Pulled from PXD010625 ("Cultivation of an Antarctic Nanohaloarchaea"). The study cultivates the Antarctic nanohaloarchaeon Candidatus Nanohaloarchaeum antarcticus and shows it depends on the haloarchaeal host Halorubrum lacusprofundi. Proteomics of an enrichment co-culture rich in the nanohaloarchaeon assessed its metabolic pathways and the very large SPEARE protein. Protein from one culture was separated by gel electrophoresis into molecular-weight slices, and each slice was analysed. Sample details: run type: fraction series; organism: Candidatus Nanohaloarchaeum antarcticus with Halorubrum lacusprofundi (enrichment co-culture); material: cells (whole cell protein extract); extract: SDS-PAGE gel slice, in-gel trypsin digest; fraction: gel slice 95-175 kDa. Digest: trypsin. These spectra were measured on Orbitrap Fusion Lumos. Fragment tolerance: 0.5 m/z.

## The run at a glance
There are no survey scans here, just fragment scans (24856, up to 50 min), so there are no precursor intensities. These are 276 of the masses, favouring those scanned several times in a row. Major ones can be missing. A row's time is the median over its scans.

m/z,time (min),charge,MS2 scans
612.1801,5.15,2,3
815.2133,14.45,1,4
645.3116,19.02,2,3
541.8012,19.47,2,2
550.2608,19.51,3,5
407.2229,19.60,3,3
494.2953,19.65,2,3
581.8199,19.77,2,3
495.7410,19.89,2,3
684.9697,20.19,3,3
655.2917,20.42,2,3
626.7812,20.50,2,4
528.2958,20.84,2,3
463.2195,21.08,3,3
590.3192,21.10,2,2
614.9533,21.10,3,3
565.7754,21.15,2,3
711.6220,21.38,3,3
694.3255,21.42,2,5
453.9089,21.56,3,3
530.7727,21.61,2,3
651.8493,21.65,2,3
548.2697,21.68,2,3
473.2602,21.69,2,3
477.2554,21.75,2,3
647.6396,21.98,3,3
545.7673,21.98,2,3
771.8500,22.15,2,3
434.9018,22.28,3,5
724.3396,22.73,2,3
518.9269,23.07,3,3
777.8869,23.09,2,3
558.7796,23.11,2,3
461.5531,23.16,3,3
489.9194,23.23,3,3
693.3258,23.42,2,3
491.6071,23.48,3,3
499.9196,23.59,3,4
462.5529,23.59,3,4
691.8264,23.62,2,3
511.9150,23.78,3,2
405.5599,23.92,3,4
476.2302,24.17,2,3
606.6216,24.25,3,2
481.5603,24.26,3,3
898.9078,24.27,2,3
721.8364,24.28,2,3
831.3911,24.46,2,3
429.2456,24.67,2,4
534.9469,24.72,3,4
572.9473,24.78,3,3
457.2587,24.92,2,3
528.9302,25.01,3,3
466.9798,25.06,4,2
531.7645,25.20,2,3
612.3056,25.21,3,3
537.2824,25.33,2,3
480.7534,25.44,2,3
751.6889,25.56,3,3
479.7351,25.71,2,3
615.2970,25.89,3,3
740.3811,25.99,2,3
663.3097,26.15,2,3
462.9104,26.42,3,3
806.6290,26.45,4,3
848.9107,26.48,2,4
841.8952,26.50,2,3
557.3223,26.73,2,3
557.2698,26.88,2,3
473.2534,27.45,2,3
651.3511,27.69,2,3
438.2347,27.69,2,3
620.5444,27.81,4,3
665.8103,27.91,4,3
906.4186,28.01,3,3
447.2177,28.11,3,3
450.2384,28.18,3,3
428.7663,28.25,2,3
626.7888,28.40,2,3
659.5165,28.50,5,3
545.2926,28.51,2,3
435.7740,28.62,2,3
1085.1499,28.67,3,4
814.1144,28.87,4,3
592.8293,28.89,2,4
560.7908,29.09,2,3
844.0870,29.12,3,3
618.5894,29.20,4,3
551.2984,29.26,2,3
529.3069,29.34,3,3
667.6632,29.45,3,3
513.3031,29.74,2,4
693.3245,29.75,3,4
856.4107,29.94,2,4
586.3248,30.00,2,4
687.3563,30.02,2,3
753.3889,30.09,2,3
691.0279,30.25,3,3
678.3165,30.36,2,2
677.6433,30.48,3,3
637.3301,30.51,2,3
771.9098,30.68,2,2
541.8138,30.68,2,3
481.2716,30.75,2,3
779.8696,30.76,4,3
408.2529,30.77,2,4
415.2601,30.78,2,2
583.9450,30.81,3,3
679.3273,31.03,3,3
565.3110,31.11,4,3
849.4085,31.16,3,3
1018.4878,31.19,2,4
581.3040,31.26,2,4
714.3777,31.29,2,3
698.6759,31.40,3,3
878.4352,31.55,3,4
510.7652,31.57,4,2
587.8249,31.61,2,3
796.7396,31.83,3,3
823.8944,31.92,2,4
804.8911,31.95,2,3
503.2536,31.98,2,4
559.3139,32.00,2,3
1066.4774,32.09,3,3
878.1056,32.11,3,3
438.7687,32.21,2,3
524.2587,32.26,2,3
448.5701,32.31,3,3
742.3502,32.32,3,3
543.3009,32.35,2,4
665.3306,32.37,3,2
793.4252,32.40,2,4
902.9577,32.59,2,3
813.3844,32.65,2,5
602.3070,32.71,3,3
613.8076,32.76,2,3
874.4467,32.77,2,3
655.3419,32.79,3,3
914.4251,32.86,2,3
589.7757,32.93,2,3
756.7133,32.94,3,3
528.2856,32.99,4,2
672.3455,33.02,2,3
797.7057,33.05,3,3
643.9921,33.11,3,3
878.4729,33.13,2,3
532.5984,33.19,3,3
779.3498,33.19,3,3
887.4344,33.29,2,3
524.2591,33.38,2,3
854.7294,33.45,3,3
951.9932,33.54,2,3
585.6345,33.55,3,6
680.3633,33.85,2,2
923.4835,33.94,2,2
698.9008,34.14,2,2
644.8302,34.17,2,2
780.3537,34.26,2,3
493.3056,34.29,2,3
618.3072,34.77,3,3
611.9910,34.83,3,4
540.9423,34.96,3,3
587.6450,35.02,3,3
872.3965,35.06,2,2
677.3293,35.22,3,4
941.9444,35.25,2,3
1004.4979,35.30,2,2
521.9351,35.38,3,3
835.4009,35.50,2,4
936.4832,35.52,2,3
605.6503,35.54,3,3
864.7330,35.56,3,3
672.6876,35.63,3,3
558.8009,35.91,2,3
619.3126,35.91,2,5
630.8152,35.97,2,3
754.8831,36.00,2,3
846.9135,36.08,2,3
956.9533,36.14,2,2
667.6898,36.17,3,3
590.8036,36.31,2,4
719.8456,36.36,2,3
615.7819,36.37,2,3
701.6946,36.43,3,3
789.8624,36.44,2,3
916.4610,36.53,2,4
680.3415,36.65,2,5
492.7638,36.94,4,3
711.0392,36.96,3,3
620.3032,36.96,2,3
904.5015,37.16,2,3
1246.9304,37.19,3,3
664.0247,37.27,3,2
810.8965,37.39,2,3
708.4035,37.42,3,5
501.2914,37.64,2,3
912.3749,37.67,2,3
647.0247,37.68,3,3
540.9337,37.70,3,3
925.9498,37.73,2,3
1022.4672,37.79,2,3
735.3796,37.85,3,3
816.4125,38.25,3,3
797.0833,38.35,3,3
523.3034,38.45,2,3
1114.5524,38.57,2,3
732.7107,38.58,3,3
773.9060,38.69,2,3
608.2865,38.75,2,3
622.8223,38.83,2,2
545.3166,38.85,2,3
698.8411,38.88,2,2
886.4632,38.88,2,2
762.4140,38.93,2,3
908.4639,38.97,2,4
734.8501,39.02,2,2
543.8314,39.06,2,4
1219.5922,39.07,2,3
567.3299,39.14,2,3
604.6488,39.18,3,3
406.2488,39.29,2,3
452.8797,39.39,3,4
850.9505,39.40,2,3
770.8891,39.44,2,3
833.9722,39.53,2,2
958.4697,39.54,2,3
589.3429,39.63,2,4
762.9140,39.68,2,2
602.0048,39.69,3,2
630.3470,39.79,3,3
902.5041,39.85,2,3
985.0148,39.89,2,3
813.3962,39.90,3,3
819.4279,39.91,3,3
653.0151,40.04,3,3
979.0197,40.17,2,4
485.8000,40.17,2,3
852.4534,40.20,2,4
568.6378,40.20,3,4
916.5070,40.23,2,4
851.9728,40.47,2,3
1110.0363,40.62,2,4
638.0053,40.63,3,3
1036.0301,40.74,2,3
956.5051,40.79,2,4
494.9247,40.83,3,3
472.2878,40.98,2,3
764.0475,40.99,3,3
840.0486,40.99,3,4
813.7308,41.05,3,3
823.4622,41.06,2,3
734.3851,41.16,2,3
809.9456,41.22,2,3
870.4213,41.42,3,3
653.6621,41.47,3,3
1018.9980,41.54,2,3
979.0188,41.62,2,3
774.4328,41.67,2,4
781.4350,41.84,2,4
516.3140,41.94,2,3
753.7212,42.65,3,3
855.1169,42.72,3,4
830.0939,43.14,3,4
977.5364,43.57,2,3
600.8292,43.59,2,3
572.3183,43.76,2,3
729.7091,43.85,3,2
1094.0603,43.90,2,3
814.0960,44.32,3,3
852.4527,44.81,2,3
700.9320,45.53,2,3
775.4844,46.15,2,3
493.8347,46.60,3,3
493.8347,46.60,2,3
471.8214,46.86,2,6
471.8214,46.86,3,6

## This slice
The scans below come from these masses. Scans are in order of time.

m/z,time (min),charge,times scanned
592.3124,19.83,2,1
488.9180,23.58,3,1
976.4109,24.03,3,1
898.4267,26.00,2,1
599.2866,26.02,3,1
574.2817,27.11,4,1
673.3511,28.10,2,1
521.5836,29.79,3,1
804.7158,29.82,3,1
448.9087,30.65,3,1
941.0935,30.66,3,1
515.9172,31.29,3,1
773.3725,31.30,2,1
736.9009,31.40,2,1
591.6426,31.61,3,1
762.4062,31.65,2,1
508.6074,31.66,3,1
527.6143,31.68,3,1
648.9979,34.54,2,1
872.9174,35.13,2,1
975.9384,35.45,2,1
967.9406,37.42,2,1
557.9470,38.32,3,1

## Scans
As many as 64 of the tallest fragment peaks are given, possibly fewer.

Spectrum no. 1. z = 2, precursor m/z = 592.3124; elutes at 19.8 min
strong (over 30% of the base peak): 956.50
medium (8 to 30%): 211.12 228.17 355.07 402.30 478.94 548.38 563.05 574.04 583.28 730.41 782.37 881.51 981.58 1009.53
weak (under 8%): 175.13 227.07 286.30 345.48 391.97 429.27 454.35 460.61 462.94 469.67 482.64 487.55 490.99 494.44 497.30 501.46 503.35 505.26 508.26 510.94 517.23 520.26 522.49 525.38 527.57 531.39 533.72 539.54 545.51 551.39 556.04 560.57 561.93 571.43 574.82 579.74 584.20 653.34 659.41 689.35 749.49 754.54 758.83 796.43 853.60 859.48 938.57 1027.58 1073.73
Peak assignments: y1 175.13 | b2-NH3 211.12 | b2 228.17 | y3 402.30 | b4 454.35 | y9^2 478.94 | a5 497.30 | b5-NH3 508.26 | b5 525.38 | y4 531.39 | precursor-H2O^2 583.28 | b7 653.34 | y6 659.41 | y7 730.41 | b8 782.37 | y8 859.48 | b9 881.51 | y9-H2O 938.57 | y9 956.50 | a10 981.58 | b10 1009.53
Putative peptide: ARPEAAGEVQR
ID confidence: near certain, 99%
Other contenders: none found

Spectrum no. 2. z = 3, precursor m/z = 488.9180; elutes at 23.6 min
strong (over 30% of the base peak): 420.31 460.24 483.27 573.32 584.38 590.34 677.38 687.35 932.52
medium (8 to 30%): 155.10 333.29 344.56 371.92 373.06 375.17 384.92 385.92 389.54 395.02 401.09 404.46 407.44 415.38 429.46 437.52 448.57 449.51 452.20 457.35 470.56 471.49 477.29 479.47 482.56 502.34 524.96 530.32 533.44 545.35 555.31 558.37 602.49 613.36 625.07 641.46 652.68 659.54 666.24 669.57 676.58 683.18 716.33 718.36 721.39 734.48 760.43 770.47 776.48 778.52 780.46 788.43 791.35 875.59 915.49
Peak assignments: y3 333.29 | b7^2 395.02 | y4 420.31 | b4 460.24 | precursor-H2O^3 483.27 | y5 533.44 | a5 545.35 | b5-H2O 555.31 | b5 573.32 | y6 590.34 | y7 677.38 | b6 687.35 | y8 778.52 | b7 788.43 | b9 932.52
Putative peptide: RTDSLNTSGISGTR
ID confidence: near certain, 99%
Other contenders: none found

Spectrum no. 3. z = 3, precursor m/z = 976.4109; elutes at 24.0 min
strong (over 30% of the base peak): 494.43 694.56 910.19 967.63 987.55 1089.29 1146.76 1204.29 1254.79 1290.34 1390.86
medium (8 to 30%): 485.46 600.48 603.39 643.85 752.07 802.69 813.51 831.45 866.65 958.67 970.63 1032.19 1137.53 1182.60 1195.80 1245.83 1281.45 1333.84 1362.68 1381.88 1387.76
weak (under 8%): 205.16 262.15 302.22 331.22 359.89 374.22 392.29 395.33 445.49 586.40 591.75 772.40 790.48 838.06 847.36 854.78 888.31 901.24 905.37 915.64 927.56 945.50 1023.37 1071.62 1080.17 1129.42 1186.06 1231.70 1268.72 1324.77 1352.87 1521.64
Peak assignments: b2 205.16 | b3 262.15 | y6^2 302.22 | y7^2 359.89 | a5 392.29 | y8^2 395.33 | y4 445.49 | y10^2 494.43 | y6-NH3 586.40 | y12^2 600.48 | y6 603.39 | y13^2 643.85 | y14^2 694.56 | y15^2 752.07 | y8-NH3 772.40 | y16^2 802.69 | y17^2 838.06 | b9-H2O 847.36 | y18^2 866.65 | y19^2 910.19 | y29^3 927.56 | y20-H2O^2 958.67 | y20^2 967.63 | y10 987.55 | y21^2 1032.19 | y22-H2O^2 1080.17 | y22^2 1089.29 | y23-H2O^2 1137.53 | y23^2 1146.76 | y12-NH3 1182.60 | y24^2 1204.29 | y25-H2O^2 1245.83 | y25^2 1254.79 | y13-H2O 1268.72 | y26-H2O^2 or y26-NH3^2 1281.45 | y26^2 1290.34 | y27^2 1333.84 | y29-H2O^2 1381.88 | y14 1387.76 | y29^2 1390.86
Putative peptide: FGGSATDDNEDSGATDTSPDPTADASGGRR
ID confidence: near certain, 99%
Other contenders: none found

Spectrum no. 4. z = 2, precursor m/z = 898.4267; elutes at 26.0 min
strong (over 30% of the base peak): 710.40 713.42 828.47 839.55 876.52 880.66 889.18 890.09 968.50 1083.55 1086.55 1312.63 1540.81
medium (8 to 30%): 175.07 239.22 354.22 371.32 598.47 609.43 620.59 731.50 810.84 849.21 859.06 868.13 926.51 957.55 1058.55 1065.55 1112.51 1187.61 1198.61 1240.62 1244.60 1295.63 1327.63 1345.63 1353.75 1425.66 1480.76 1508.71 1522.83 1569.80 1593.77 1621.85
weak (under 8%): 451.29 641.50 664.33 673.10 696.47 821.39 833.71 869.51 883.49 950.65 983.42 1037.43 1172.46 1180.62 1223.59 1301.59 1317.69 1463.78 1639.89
Peak assignments: y1 175.07 | b2-NH3 239.22 | b3-NH3 354.22 | b3 371.32 | y3 451.29 | b5 598.47 | y5 609.43 | b12-H2O^2 664.33 | b6-NH3 696.47 | y6 710.40 | b6 713.42 | y7-H2O 821.39 | b7 828.47 | y7 839.55 | y14^2 849.21 | precursor-H2O^2 889.18 | y8-H2O 950.65 | b8 957.55 | y8 968.50 | a9 1058.55 | y9-H2O 1065.55 | y9 1083.55 | b9 1086.55 | y10-H2O 1180.62 | b10 1187.61 | y10 1198.61 | b11 1244.60 | y11-NH3 1295.63 | y11 1312.63 | a12 1317.69 | b12-H2O 1327.63 | b12 1345.63 | y12 1425.66 | a13 1480.76 | b13 1508.71 | y13 1540.81 | a14 1593.77 | b14 1621.85
Putative peptide: VRDLNDDEETGTYIR
ID confidence: near certain, 99%
Other contenders: none found

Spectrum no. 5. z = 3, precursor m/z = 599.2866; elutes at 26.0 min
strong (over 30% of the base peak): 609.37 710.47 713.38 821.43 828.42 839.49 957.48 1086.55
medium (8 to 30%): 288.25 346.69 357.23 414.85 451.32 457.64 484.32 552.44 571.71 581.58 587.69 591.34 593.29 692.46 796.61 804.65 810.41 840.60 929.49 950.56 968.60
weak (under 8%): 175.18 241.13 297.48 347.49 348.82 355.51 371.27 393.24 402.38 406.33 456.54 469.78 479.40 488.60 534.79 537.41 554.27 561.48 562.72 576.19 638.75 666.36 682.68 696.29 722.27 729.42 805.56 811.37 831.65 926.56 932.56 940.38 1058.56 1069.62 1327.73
The same neutral mass as scan 4, in a different charge state and at about the same time. Shared peaks include that scan's b8, b9, y1, y3, y5, y6, y7 and y8.
Peak assignments: y1 175.18 | y2 288.25 | b6^2 357.23 | b3 371.27 | b7^2 414.85 | y3 451.32 | b8^2 479.40 | b4 484.32 | b9-H2O^2 534.79 | y4 552.44 | precursor-H2O^3 593.29 | y5 609.37 | y6-H2O 692.46 | b6-NH3 696.29 | y6 710.47 | b6 or y12^2 713.38 | b7-H2O 810.41 | b7 828.42 | y7 839.49 | y7 iso1 840.60 | a8 929.49 | b8 957.48 | y8 968.60 | b9 1086.55
Putative peptide: VRDLNDDEETGTYIR
ID confidence: near certain, 99%
Other contenders: none found

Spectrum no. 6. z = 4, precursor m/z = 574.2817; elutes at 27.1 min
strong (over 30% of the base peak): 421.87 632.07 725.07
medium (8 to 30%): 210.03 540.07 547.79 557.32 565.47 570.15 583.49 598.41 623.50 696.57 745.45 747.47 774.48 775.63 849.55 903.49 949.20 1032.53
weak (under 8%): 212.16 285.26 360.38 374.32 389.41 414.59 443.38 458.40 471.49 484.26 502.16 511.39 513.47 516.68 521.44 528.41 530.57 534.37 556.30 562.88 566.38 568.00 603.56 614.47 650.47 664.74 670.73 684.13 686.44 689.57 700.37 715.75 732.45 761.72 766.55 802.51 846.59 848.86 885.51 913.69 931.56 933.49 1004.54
Peak assignments: b2 285.26 | y12^3 421.87 | y10^2 540.07 | b10^2 565.47 | precursor-H2O^4 570.15 | y11^2 583.49 | b5 598.41 | y12^2 632.07 | y13^2 696.57 | y14^2 725.07 | b6 745.45 | y15^2 775.63 | b8-H2O 885.51 | b8 or b17^2 903.49 | y17^2 913.69 | y18^2 949.20 | b9 1032.53
Putative peptide: HFLAEFTGEPSHAGARPEQGR
ID confidence: near certain, 99%
Other contenders: none found

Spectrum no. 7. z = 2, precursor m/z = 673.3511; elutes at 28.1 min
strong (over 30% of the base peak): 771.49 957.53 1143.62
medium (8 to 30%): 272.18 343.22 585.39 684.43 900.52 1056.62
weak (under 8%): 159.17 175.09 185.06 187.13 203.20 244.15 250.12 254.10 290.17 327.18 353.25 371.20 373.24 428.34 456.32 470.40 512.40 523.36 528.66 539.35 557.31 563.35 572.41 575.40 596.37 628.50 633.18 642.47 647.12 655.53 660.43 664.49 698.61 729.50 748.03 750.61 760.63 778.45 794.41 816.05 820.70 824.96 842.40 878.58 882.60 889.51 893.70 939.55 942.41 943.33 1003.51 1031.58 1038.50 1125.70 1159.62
Peak assignments: b2-H2O 185.06 | b2 203.20 | y2-H2O 254.10 | y2 or b3-H2O 272.18 | b3 290.17 | y3 343.22 | b4-H2O 371.20 | y4 456.32 | y11-H2O^2 563.35 | y5 585.39 | precursor-H2O^2 664.49 | y6 684.43 | y7 771.49 | y8 900.52 | y9-H2O 939.55 | y9 957.53 | b10 1003.51 | y10 1056.62 | y11 1143.62
Putative peptide: TTSVGESVELAPR
ID confidence: near certain, 99%
Other contenders: none found

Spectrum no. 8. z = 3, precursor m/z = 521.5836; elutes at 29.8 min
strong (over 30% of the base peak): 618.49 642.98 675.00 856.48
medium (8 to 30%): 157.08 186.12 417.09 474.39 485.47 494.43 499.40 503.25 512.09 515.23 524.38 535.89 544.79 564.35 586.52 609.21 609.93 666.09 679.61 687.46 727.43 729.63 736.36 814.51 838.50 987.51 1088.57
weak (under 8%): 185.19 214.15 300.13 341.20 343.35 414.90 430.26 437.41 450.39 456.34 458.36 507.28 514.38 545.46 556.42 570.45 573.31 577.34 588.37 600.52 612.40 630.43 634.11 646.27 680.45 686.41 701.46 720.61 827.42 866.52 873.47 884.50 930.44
Peak assignments: y1-H2O 157.08 | a2 186.12 | y7^2 437.41 | b4-H2O 456.34 | b4 474.39 | y9^2 494.43 | b10^2 499.40 | y10-H2O^2 535.89 | y10^2 544.79 | y11^2 618.49 | b12^2 or y12-H2O^2 666.09 | y12^2 675.00 | y5 679.61 | y5 iso1 680.45 | y6 736.36 | y7-NH3 856.48 | y7 873.47 | y8 930.44 | y9 987.51 | y10 1088.57
Putative peptide: NVIM(ox)TGGHGNWFGR with an M+1 precursor
ID confidence: near certain, 99%
Other contenders: none found

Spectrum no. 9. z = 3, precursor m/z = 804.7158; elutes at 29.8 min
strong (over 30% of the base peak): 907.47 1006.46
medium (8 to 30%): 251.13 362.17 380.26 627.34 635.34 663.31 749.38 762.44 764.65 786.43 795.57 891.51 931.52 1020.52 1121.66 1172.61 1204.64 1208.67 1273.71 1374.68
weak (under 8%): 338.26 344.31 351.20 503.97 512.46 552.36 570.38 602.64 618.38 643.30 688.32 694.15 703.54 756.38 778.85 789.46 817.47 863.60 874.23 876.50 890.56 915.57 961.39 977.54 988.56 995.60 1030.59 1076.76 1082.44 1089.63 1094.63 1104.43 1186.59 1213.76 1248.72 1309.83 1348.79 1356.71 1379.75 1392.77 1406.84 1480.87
Peak assignments: b2 251.13 | y2 338.26 | b3-H2O 362.17 | b3 380.26 | y5-NH3 618.38 | y5 635.34 | b6 663.31 | y6 749.38 | b7 762.44 | y7-NH3 789.46 | b8 891.51 | y8 907.47 | b9-H2O 988.56 | b9 1006.46 | y9 1020.52 | y10 1121.66 | b11-H2O 1186.59 | b11 1204.64 | y11 1208.67 | b13-H2O 1374.68 | b13 1392.77 | y13 1406.84
Putative peptide: HLEPGEVEDPTSTITGNPAEYR
ID confidence: near certain, 99%
Other contenders: none found

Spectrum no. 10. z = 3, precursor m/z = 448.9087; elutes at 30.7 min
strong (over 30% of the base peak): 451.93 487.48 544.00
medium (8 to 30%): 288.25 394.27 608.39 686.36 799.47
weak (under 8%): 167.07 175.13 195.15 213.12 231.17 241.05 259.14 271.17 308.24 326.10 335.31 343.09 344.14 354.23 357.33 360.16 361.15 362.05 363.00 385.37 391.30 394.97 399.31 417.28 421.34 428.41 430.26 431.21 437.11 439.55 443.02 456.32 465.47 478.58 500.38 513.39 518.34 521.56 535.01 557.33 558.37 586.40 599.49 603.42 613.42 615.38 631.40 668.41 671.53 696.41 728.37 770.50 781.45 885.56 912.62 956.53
Peak assignments: y1 175.13 | a2 231.17 | b2-H2O 241.05 | y2 288.25 | b3-H2O 354.23 | y6^2 394.27 | y3 417.28 | y7^2 451.93 | y8^2 487.48 | y4 518.34 | y9^2 544.00 | b5 558.37 | y10-H2O^2 599.49 | y10^2 608.39 | y5 631.40 | a6 686.36 | b6-H2O 696.41 | a7 799.47
Putative peptide: EELADRLTELR
ID confidence: near certain, 99%
Other contenders: none found

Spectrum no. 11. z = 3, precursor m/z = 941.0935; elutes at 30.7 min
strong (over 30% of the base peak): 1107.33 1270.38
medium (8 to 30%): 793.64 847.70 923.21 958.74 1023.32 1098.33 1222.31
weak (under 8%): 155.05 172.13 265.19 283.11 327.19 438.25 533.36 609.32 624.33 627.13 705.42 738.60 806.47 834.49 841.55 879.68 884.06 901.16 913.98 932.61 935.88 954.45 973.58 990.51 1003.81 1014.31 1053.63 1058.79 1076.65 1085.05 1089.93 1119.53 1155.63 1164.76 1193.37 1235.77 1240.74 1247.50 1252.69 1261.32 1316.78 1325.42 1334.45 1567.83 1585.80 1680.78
Peak assignments: y5 533.36 | y21^3 738.60 | y14^2 793.64 | y16^2 879.68 | y17^2 923.21 | y18^2 958.74 | y9 990.51 | y19^2 1023.32 | y21-H2O^2 1098.33 | y21^2 1107.33 | y22^2 1164.76 | y11 1252.69 | y25-H2O^2 1261.32 | y25^2 1270.38 | y26-H2O^2 1325.42 | y14 1585.80
Putative peptide: GPQPGGDPAEASGDGFEYVREGDLSGTR
ID confidence: near certain, 99%
Other contenders: none found

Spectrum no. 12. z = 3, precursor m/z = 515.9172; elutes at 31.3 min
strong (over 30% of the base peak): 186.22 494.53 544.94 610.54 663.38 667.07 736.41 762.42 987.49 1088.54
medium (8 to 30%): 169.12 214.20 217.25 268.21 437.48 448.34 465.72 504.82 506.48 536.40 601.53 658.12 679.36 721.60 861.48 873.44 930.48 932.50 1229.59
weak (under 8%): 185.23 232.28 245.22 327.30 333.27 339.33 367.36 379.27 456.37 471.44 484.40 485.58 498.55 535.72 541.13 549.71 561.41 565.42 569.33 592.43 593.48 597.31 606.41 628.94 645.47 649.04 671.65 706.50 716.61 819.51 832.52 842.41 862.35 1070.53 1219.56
Peak assignments: a2 186.22 | b2 214.20 | y2 232.28 | b3 327.30 | y3 379.27 | y7^2 437.48 | y8^2 465.72 | y9^2 494.53 | y10^2 544.94 | y4 565.42 | y11-H2O^2 601.53 | y11^2 610.54 | b12^2 or y12-H2O^2 658.12 | y12^2 667.07 | y5 679.36 | y13^2 716.61 | y6 736.41 | y7 873.44 | y8 930.48 | y9 987.49 | y10-H2O 1070.53 | y10 1088.54 | y11 1219.56
Putative peptide: NVIMTGGHGNWFGR
ID confidence: near certain, 99%
Other contenders: none found

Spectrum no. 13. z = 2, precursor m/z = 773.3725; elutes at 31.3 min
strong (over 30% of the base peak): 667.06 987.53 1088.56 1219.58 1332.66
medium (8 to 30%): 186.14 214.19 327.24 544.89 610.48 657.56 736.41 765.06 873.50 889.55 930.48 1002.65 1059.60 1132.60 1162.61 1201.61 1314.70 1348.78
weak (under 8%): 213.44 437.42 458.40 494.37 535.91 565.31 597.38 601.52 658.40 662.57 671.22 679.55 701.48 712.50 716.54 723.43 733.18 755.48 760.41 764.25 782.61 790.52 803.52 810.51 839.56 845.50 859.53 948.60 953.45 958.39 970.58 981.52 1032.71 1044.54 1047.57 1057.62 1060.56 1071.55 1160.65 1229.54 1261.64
Same neutral mass as scan 12, at another charge and at about the same time. Recurring here: that scan's y9, y9^2, y10, y10^2, y11, y11^2, y12^2 and y13^2.
Peak assignments: a2 186.14 | b2 214.19 | b3 327.24 | y7^2 437.42 | b4 458.40 | y9^2 494.37 | y10^2 544.89 | y4 565.31 | y11^2 610.48 | y12^2 667.06 | y13^2 716.54 | y6 736.41 | b8 810.51 | a9 839.56 | y7 873.50 | y8 930.48 | b10 981.52 | y9 987.53 | y10-NH3 1071.55 | y10 1088.56 | y11-H2O 1201.61 | y11 1219.58 | b12 1314.70 | y12 1332.66
Putative peptide: NVIMTGGHGNWFGR
ID confidence: near certain, 99%
Other contenders: none found

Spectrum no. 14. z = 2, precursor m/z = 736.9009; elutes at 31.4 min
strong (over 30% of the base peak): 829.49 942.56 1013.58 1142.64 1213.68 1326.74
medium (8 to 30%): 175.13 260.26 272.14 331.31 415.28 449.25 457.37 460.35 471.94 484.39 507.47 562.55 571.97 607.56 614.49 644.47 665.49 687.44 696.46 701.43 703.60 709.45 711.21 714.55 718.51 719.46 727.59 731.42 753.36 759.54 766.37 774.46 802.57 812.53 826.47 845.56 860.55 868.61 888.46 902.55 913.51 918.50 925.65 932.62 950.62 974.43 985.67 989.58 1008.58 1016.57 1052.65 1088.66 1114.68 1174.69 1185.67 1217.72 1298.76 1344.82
Peak assignments: y2 260.26 | y3 331.31 | y4 460.35 | b8^2 471.94 | b4 484.39 | b9^2 507.47 | b10^2 571.97 | b11^2 607.56 | y6 644.47 | y12^2 687.44 | b6-H2O 696.46 | b6 714.55 | y7 759.54 | b7-NH3 812.53 | b7 829.49 | y8 888.46 | b8 942.56 | y9 989.58 | b9 1013.58 | y10 1088.66 | a10 1114.68 | b10 1142.64 | a11 1185.67 | b11 1213.68 | y11 1217.72 | a12 1298.76 | b12 1326.74
Putative peptide: VREVTEDIAEALK
ID confidence: near certain, 99%
Other contenders: none found

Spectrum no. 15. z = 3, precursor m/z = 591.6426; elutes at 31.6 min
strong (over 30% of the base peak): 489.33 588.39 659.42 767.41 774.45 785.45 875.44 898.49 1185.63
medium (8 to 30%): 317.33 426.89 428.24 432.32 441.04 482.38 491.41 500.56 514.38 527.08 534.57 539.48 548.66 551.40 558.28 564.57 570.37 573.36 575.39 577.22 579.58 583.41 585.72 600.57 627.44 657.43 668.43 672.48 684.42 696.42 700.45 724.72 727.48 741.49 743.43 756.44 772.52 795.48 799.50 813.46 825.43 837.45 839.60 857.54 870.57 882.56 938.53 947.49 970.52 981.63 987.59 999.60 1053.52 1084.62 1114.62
Peak assignments: y3 317.33 | y4 432.32 | y5 489.33 | b9^2 500.56 | b4 514.38 | y6-H2O 570.37 | precursor-H2O^3 585.72 | y6 588.39 | b5 627.44 | y7 659.42 | b6 684.42 | b7-H2O 767.41 | y8 774.45 | b7 785.45 | y9 875.44 | b8 898.49 | b9-H2O 981.63 | b9 999.60 | b10 1114.62 | b11 1185.63
Putative peptide: ERVEIGTLTDAVGDAAR
ID confidence: near certain, 99%
Other contenders: none found

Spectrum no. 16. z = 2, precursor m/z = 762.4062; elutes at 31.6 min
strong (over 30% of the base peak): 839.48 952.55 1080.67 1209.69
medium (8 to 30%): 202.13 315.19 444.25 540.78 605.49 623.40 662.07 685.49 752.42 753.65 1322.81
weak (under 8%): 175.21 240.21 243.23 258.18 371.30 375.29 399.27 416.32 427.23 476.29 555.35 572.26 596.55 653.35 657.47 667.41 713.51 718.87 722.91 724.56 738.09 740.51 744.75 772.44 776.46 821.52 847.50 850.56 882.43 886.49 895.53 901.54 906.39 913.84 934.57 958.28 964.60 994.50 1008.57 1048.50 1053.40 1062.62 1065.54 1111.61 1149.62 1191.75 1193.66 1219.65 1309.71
Peak assignments: y1 175.21 | b2 202.13 | b3 315.19 | y3 375.29 | a4 416.32 | b4-NH3 427.23 | b4 444.25 | y4 476.29 | y9^2 540.78 | b5-NH3 555.35 | b5 572.26 | y10^2 605.49 | y5 623.40 | a6 657.47 | y11^2 662.07 | b6-H2O 667.41 | b6 685.49 | y6 752.42 | precursor-H2O^2 753.65 | b7 772.44 | y7-H2O 821.52 | y7 839.48 | b8 901.54 | y8-H2O 934.57 | y8 952.55 | b9 1048.50 | y9-H2O 1062.62 | y9 1080.67 | b10 1149.62 | y10-H2O 1191.75 | y10 1209.69 | y11 1322.81
Putative peptide: SNIEKLSEFTLSR
ID confidence: near certain, 99%
Other contenders: none found

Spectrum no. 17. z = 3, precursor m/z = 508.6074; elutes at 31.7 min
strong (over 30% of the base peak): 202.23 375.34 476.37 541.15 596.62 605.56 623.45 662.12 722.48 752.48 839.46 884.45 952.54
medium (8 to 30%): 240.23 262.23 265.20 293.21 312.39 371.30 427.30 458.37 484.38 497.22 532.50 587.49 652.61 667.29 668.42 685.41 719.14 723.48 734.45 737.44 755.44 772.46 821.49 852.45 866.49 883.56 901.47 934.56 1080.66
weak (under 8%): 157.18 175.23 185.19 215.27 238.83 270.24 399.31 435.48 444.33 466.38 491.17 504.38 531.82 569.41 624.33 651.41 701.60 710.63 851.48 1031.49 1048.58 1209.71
The same neutral mass as scan 16, at another charge and at about the same time. Shared peaks include that scan's y6, y7, y8, y9, y9^2, y10, y10^2 and y11^2.
Peak assignments: y1-H2O 157.18 | y1 175.23 | b2-NH3 185.19 | b2 202.23 | y4^2 238.83 | y2 262.23 | y5^2 312.39 | y3 375.34 | b4-NH3 427.30 | b4 444.33 | y4-H2O 458.37 | y4 476.37 | y9-H2O^2 531.82 | y9^2 541.15 | y10^2 605.56 | y5 623.45 | y5 iso1 624.33 | y11^2 662.12 | b6-NH3 668.42 | b6 685.41 | y12^2 719.14 | y6-H2O 734.45 | y6 752.48 | b7-NH3 755.44 | b7 772.46 | y7-H2O 821.49 | y7 839.46 | b8-H2O 883.56 | b8 901.47 | y8-H2O 934.56 | y8 952.54 | b9-NH3 1031.49 | b9 1048.58 | y9 1080.66 | y10 1209.71
Putative peptide: SNIEKLSEFTLSR
ID confidence: near certain, 99%
Other contenders: none found

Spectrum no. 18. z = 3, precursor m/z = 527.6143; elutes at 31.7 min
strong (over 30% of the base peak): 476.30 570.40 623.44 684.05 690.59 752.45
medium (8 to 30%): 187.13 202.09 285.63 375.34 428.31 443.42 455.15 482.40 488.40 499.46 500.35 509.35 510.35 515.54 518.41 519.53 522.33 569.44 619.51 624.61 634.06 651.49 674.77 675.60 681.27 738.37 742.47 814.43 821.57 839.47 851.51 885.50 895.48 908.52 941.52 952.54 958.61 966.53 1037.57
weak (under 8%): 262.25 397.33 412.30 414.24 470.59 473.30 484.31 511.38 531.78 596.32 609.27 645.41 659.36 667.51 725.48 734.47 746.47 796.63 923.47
Against scan 17, the neutral mass is about 57.02 Da heavier. Recurring here: scan 17's b2, y2, y3, y4, y5, y6, y7 and y8. Shifted by that mass, divided by the ion's charge: scan 17's b6 to 742.47, b8 to 958.61, y9^2 to 569.44, y10^2 to 634.06, y11^2 to 690.59.
Peak assignments: b2 202.09 | y2 262.25 | y3 375.34 | y4 476.30 | y9^2 569.44 | y5 623.44 | y5 iso1 624.61 | y10^2 634.06 | b11-H2O^2 651.49 | y11^2 690.59 | b6-NH3 725.48 | y6-H2O 734.47 | b6 742.47 | y6 752.45 | y7 839.47 | b8-NH3 941.52 | y8 952.54 | b8 958.61
Putative peptide: SNIEK(cam)LSEFTLSR
ID confidence: toss-up, 60%
Other contenders: SNIE(cam)KLSEFTLSR - long shot, 30%
The fragments leave the site open.

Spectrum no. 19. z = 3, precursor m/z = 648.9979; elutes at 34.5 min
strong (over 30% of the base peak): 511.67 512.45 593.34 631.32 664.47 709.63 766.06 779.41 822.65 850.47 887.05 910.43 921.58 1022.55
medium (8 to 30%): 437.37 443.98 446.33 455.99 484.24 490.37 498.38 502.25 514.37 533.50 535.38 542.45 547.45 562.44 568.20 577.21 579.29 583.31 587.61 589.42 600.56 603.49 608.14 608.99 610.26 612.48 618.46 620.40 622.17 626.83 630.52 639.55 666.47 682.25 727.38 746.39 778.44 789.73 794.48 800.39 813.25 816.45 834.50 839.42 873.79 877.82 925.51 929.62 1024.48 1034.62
Peak assignments: y4 446.33 | b10^2 455.99 | b11^2 512.45 | b13^2 583.31 | y5 593.34 | b6 610.26 | y6 664.47 | y7 779.41 | b9 839.42 | y8 850.47 | b10 910.43 | y9 921.58 | y10 1034.62
Putative peptide: GMNHAVTAGALAADAFAVTR with an M+1 precursor
ID confidence: near certain, 99%
Other contenders: none found

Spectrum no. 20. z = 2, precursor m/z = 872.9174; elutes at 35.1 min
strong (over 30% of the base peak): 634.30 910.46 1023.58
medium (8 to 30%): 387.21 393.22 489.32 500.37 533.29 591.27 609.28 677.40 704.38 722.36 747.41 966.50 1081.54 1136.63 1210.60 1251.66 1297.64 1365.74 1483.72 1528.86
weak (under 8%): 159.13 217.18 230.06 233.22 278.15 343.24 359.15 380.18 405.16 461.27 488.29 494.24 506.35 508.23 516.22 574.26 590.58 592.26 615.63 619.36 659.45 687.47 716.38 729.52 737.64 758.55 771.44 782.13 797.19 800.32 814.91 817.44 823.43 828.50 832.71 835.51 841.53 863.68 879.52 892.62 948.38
Peak assignments: b2 217.18 | b3 380.18 | y3-H2O 387.21 | y3 405.16 | b4 494.24 | y4-NH3 516.22 | y4 533.29 | b5-H2O 591.27 | b5 609.28 | y5 634.30 | b6-H2O 704.38 | b6 722.36 | y6-H2O 729.52 | y6 747.41 | b7-H2O 817.44 | b7 835.51 | y7-H2O 892.62 | y7 910.46 | y8 1023.58 | y9 1136.63 | y10 1251.66 | y11 1365.74 | y12 1528.86
Putative peptide: TDYNDLIYLTQEEK
ID confidence: near certain, 99%
Other contenders: none found

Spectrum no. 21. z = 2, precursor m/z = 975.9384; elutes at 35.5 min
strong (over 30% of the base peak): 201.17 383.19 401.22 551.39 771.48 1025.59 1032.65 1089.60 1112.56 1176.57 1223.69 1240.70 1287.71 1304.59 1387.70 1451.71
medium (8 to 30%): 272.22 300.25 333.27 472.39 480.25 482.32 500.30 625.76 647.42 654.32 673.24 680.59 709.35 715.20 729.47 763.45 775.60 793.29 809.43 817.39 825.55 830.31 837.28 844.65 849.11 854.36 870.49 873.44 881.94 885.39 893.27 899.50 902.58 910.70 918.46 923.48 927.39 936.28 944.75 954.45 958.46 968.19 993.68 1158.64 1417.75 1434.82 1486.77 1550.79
Peak assignments: b2 201.17 | b3 272.22 | y2 333.27 | b4-H2O 383.19 | b4 401.22 | a5 472.39 | y3 480.25 | b5-H2O 482.32 | b5 500.30 | y4 551.39 | b6 647.42 | y6 771.48 | y7 918.46 | b10-H2O or y8-NH3 958.46 | y9 1032.65 | y10 1089.60 | y11 1176.57 | y12 1304.59 | y13 1451.71 | y14 1550.79
Putative peptide: EAAEVFQSGGGM(ox)GYAFWK
ID confidence: near certain, 99%
Other contenders: none found

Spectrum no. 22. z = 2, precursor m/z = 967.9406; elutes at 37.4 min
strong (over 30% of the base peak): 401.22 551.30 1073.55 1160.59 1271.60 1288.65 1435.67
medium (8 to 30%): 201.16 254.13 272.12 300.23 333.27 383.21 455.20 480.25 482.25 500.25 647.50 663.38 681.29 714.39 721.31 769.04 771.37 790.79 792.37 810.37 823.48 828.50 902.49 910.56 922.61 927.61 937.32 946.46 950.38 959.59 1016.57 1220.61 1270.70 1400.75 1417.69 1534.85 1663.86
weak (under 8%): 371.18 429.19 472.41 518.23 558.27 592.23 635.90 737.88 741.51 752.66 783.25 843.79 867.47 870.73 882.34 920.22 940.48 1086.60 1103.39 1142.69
Against scan 21, this peptide measures about 16.00 Da lighter. Shared peaks include scan 21's b3, b4, b5, b6, y2, y3, y4 and y6. Shifted by that mass: scan 21's y7 to 902.49, y9 to 1016.57, y10 to 1073.55, y11 to 1160.59, y12 to 1288.65.
Peak assignments: b2 201.16 | b3-H2O 254.13 | b3 272.12 | y2 333.27 | b4-H2O 383.21 | b4 401.22 | a5 472.41 | y3 480.25 | b5-H2O 482.25 | b5 500.25 | y4 551.30 | y12-H2O^2 635.90 | b6 647.50 | y5 714.39 | y6 771.37 | y15-H2O^2 823.48 | y7 902.49 | y9 1016.57 | y10 1073.55 | y11-H2O 1142.69 | y11 1160.59 | y12-H2O 1270.70 | y12-NH3 1271.60 | y12 1288.65 | y13-H2O 1417.69 | y13 1435.67 | y14 1534.85 | y15 1663.86
Putative peptide: EAAEVFQSGGGMGYAFWK
ID confidence: near certain, 99%
Other contenders: none found

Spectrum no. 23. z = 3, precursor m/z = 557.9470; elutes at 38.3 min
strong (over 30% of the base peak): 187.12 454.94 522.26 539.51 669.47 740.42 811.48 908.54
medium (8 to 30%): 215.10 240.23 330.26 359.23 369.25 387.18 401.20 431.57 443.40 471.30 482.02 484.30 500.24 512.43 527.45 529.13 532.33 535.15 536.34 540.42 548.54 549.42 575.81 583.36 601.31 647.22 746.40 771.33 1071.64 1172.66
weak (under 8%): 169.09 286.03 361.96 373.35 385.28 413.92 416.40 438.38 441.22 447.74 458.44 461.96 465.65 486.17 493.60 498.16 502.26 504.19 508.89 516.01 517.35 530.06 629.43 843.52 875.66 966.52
Peak assignments: a2 187.12 | b2 215.10 | b3 330.26 | y3 359.23 | b4 401.20 | b8^2 431.57 | y8^2 454.94 | b5 500.24 | b10^2 502.26 | y4 522.26 | y9^2 536.34 | b11^2 575.81 | b6-H2O 583.36 | b6 601.31 | y5 669.47 | y6 740.42 | b7-H2O 746.40 | y7 811.48 | b8-H2O 843.52 | y8 908.54 | y9 1071.64 | y10 1172.66
Putative peptide: DVDAVTYPAAFYLAR
ID confidence: very likely, 90%
Other contenders: none found

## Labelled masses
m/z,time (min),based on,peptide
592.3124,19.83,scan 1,ARPEAAGEVQR
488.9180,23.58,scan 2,RTDSLNTSGISGTR
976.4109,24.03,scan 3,FGGSATDDNEDSGATDTSPDPTADASGGRR
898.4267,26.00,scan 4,VRDLNDDEETGTYIR
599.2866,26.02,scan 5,VRDLNDDEETGTYIR
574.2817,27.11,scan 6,HFLAEFTGEPSHAGARPEQGR
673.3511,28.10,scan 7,TTSVGESVELAPR
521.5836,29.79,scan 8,NVIM(ox)TGGHGNWFGR with an M+1 precursor
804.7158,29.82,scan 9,HLEPGEVEDPTSTITGNPAEYR
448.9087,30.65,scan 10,EELADRLTELR
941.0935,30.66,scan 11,GPQPGGDPAEASGDGFEYVREGDLSGTR
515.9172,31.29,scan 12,NVIMTGGHGNWFGR
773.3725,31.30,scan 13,NVIMTGGHGNWFGR
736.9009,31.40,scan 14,VREVTEDIAEALK
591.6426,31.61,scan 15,ERVEIGTLTDAVGDAAR
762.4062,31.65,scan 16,SNIEKLSEFTLSR
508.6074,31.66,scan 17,SNIEKLSEFTLSR
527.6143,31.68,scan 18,SNIEK(cam)LSEFTLSR (site uncertain)
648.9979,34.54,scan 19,GMNHAVTAGALAADAFAVTR with an M+1 precursor
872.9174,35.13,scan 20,TDYNDLIYLTQEEK
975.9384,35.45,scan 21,EAAEVFQSGGGM(ox)GYAFWK
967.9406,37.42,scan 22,EAAEVFQSGGGMGYAFWK
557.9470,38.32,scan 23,DVDAVTYPAAFYLAR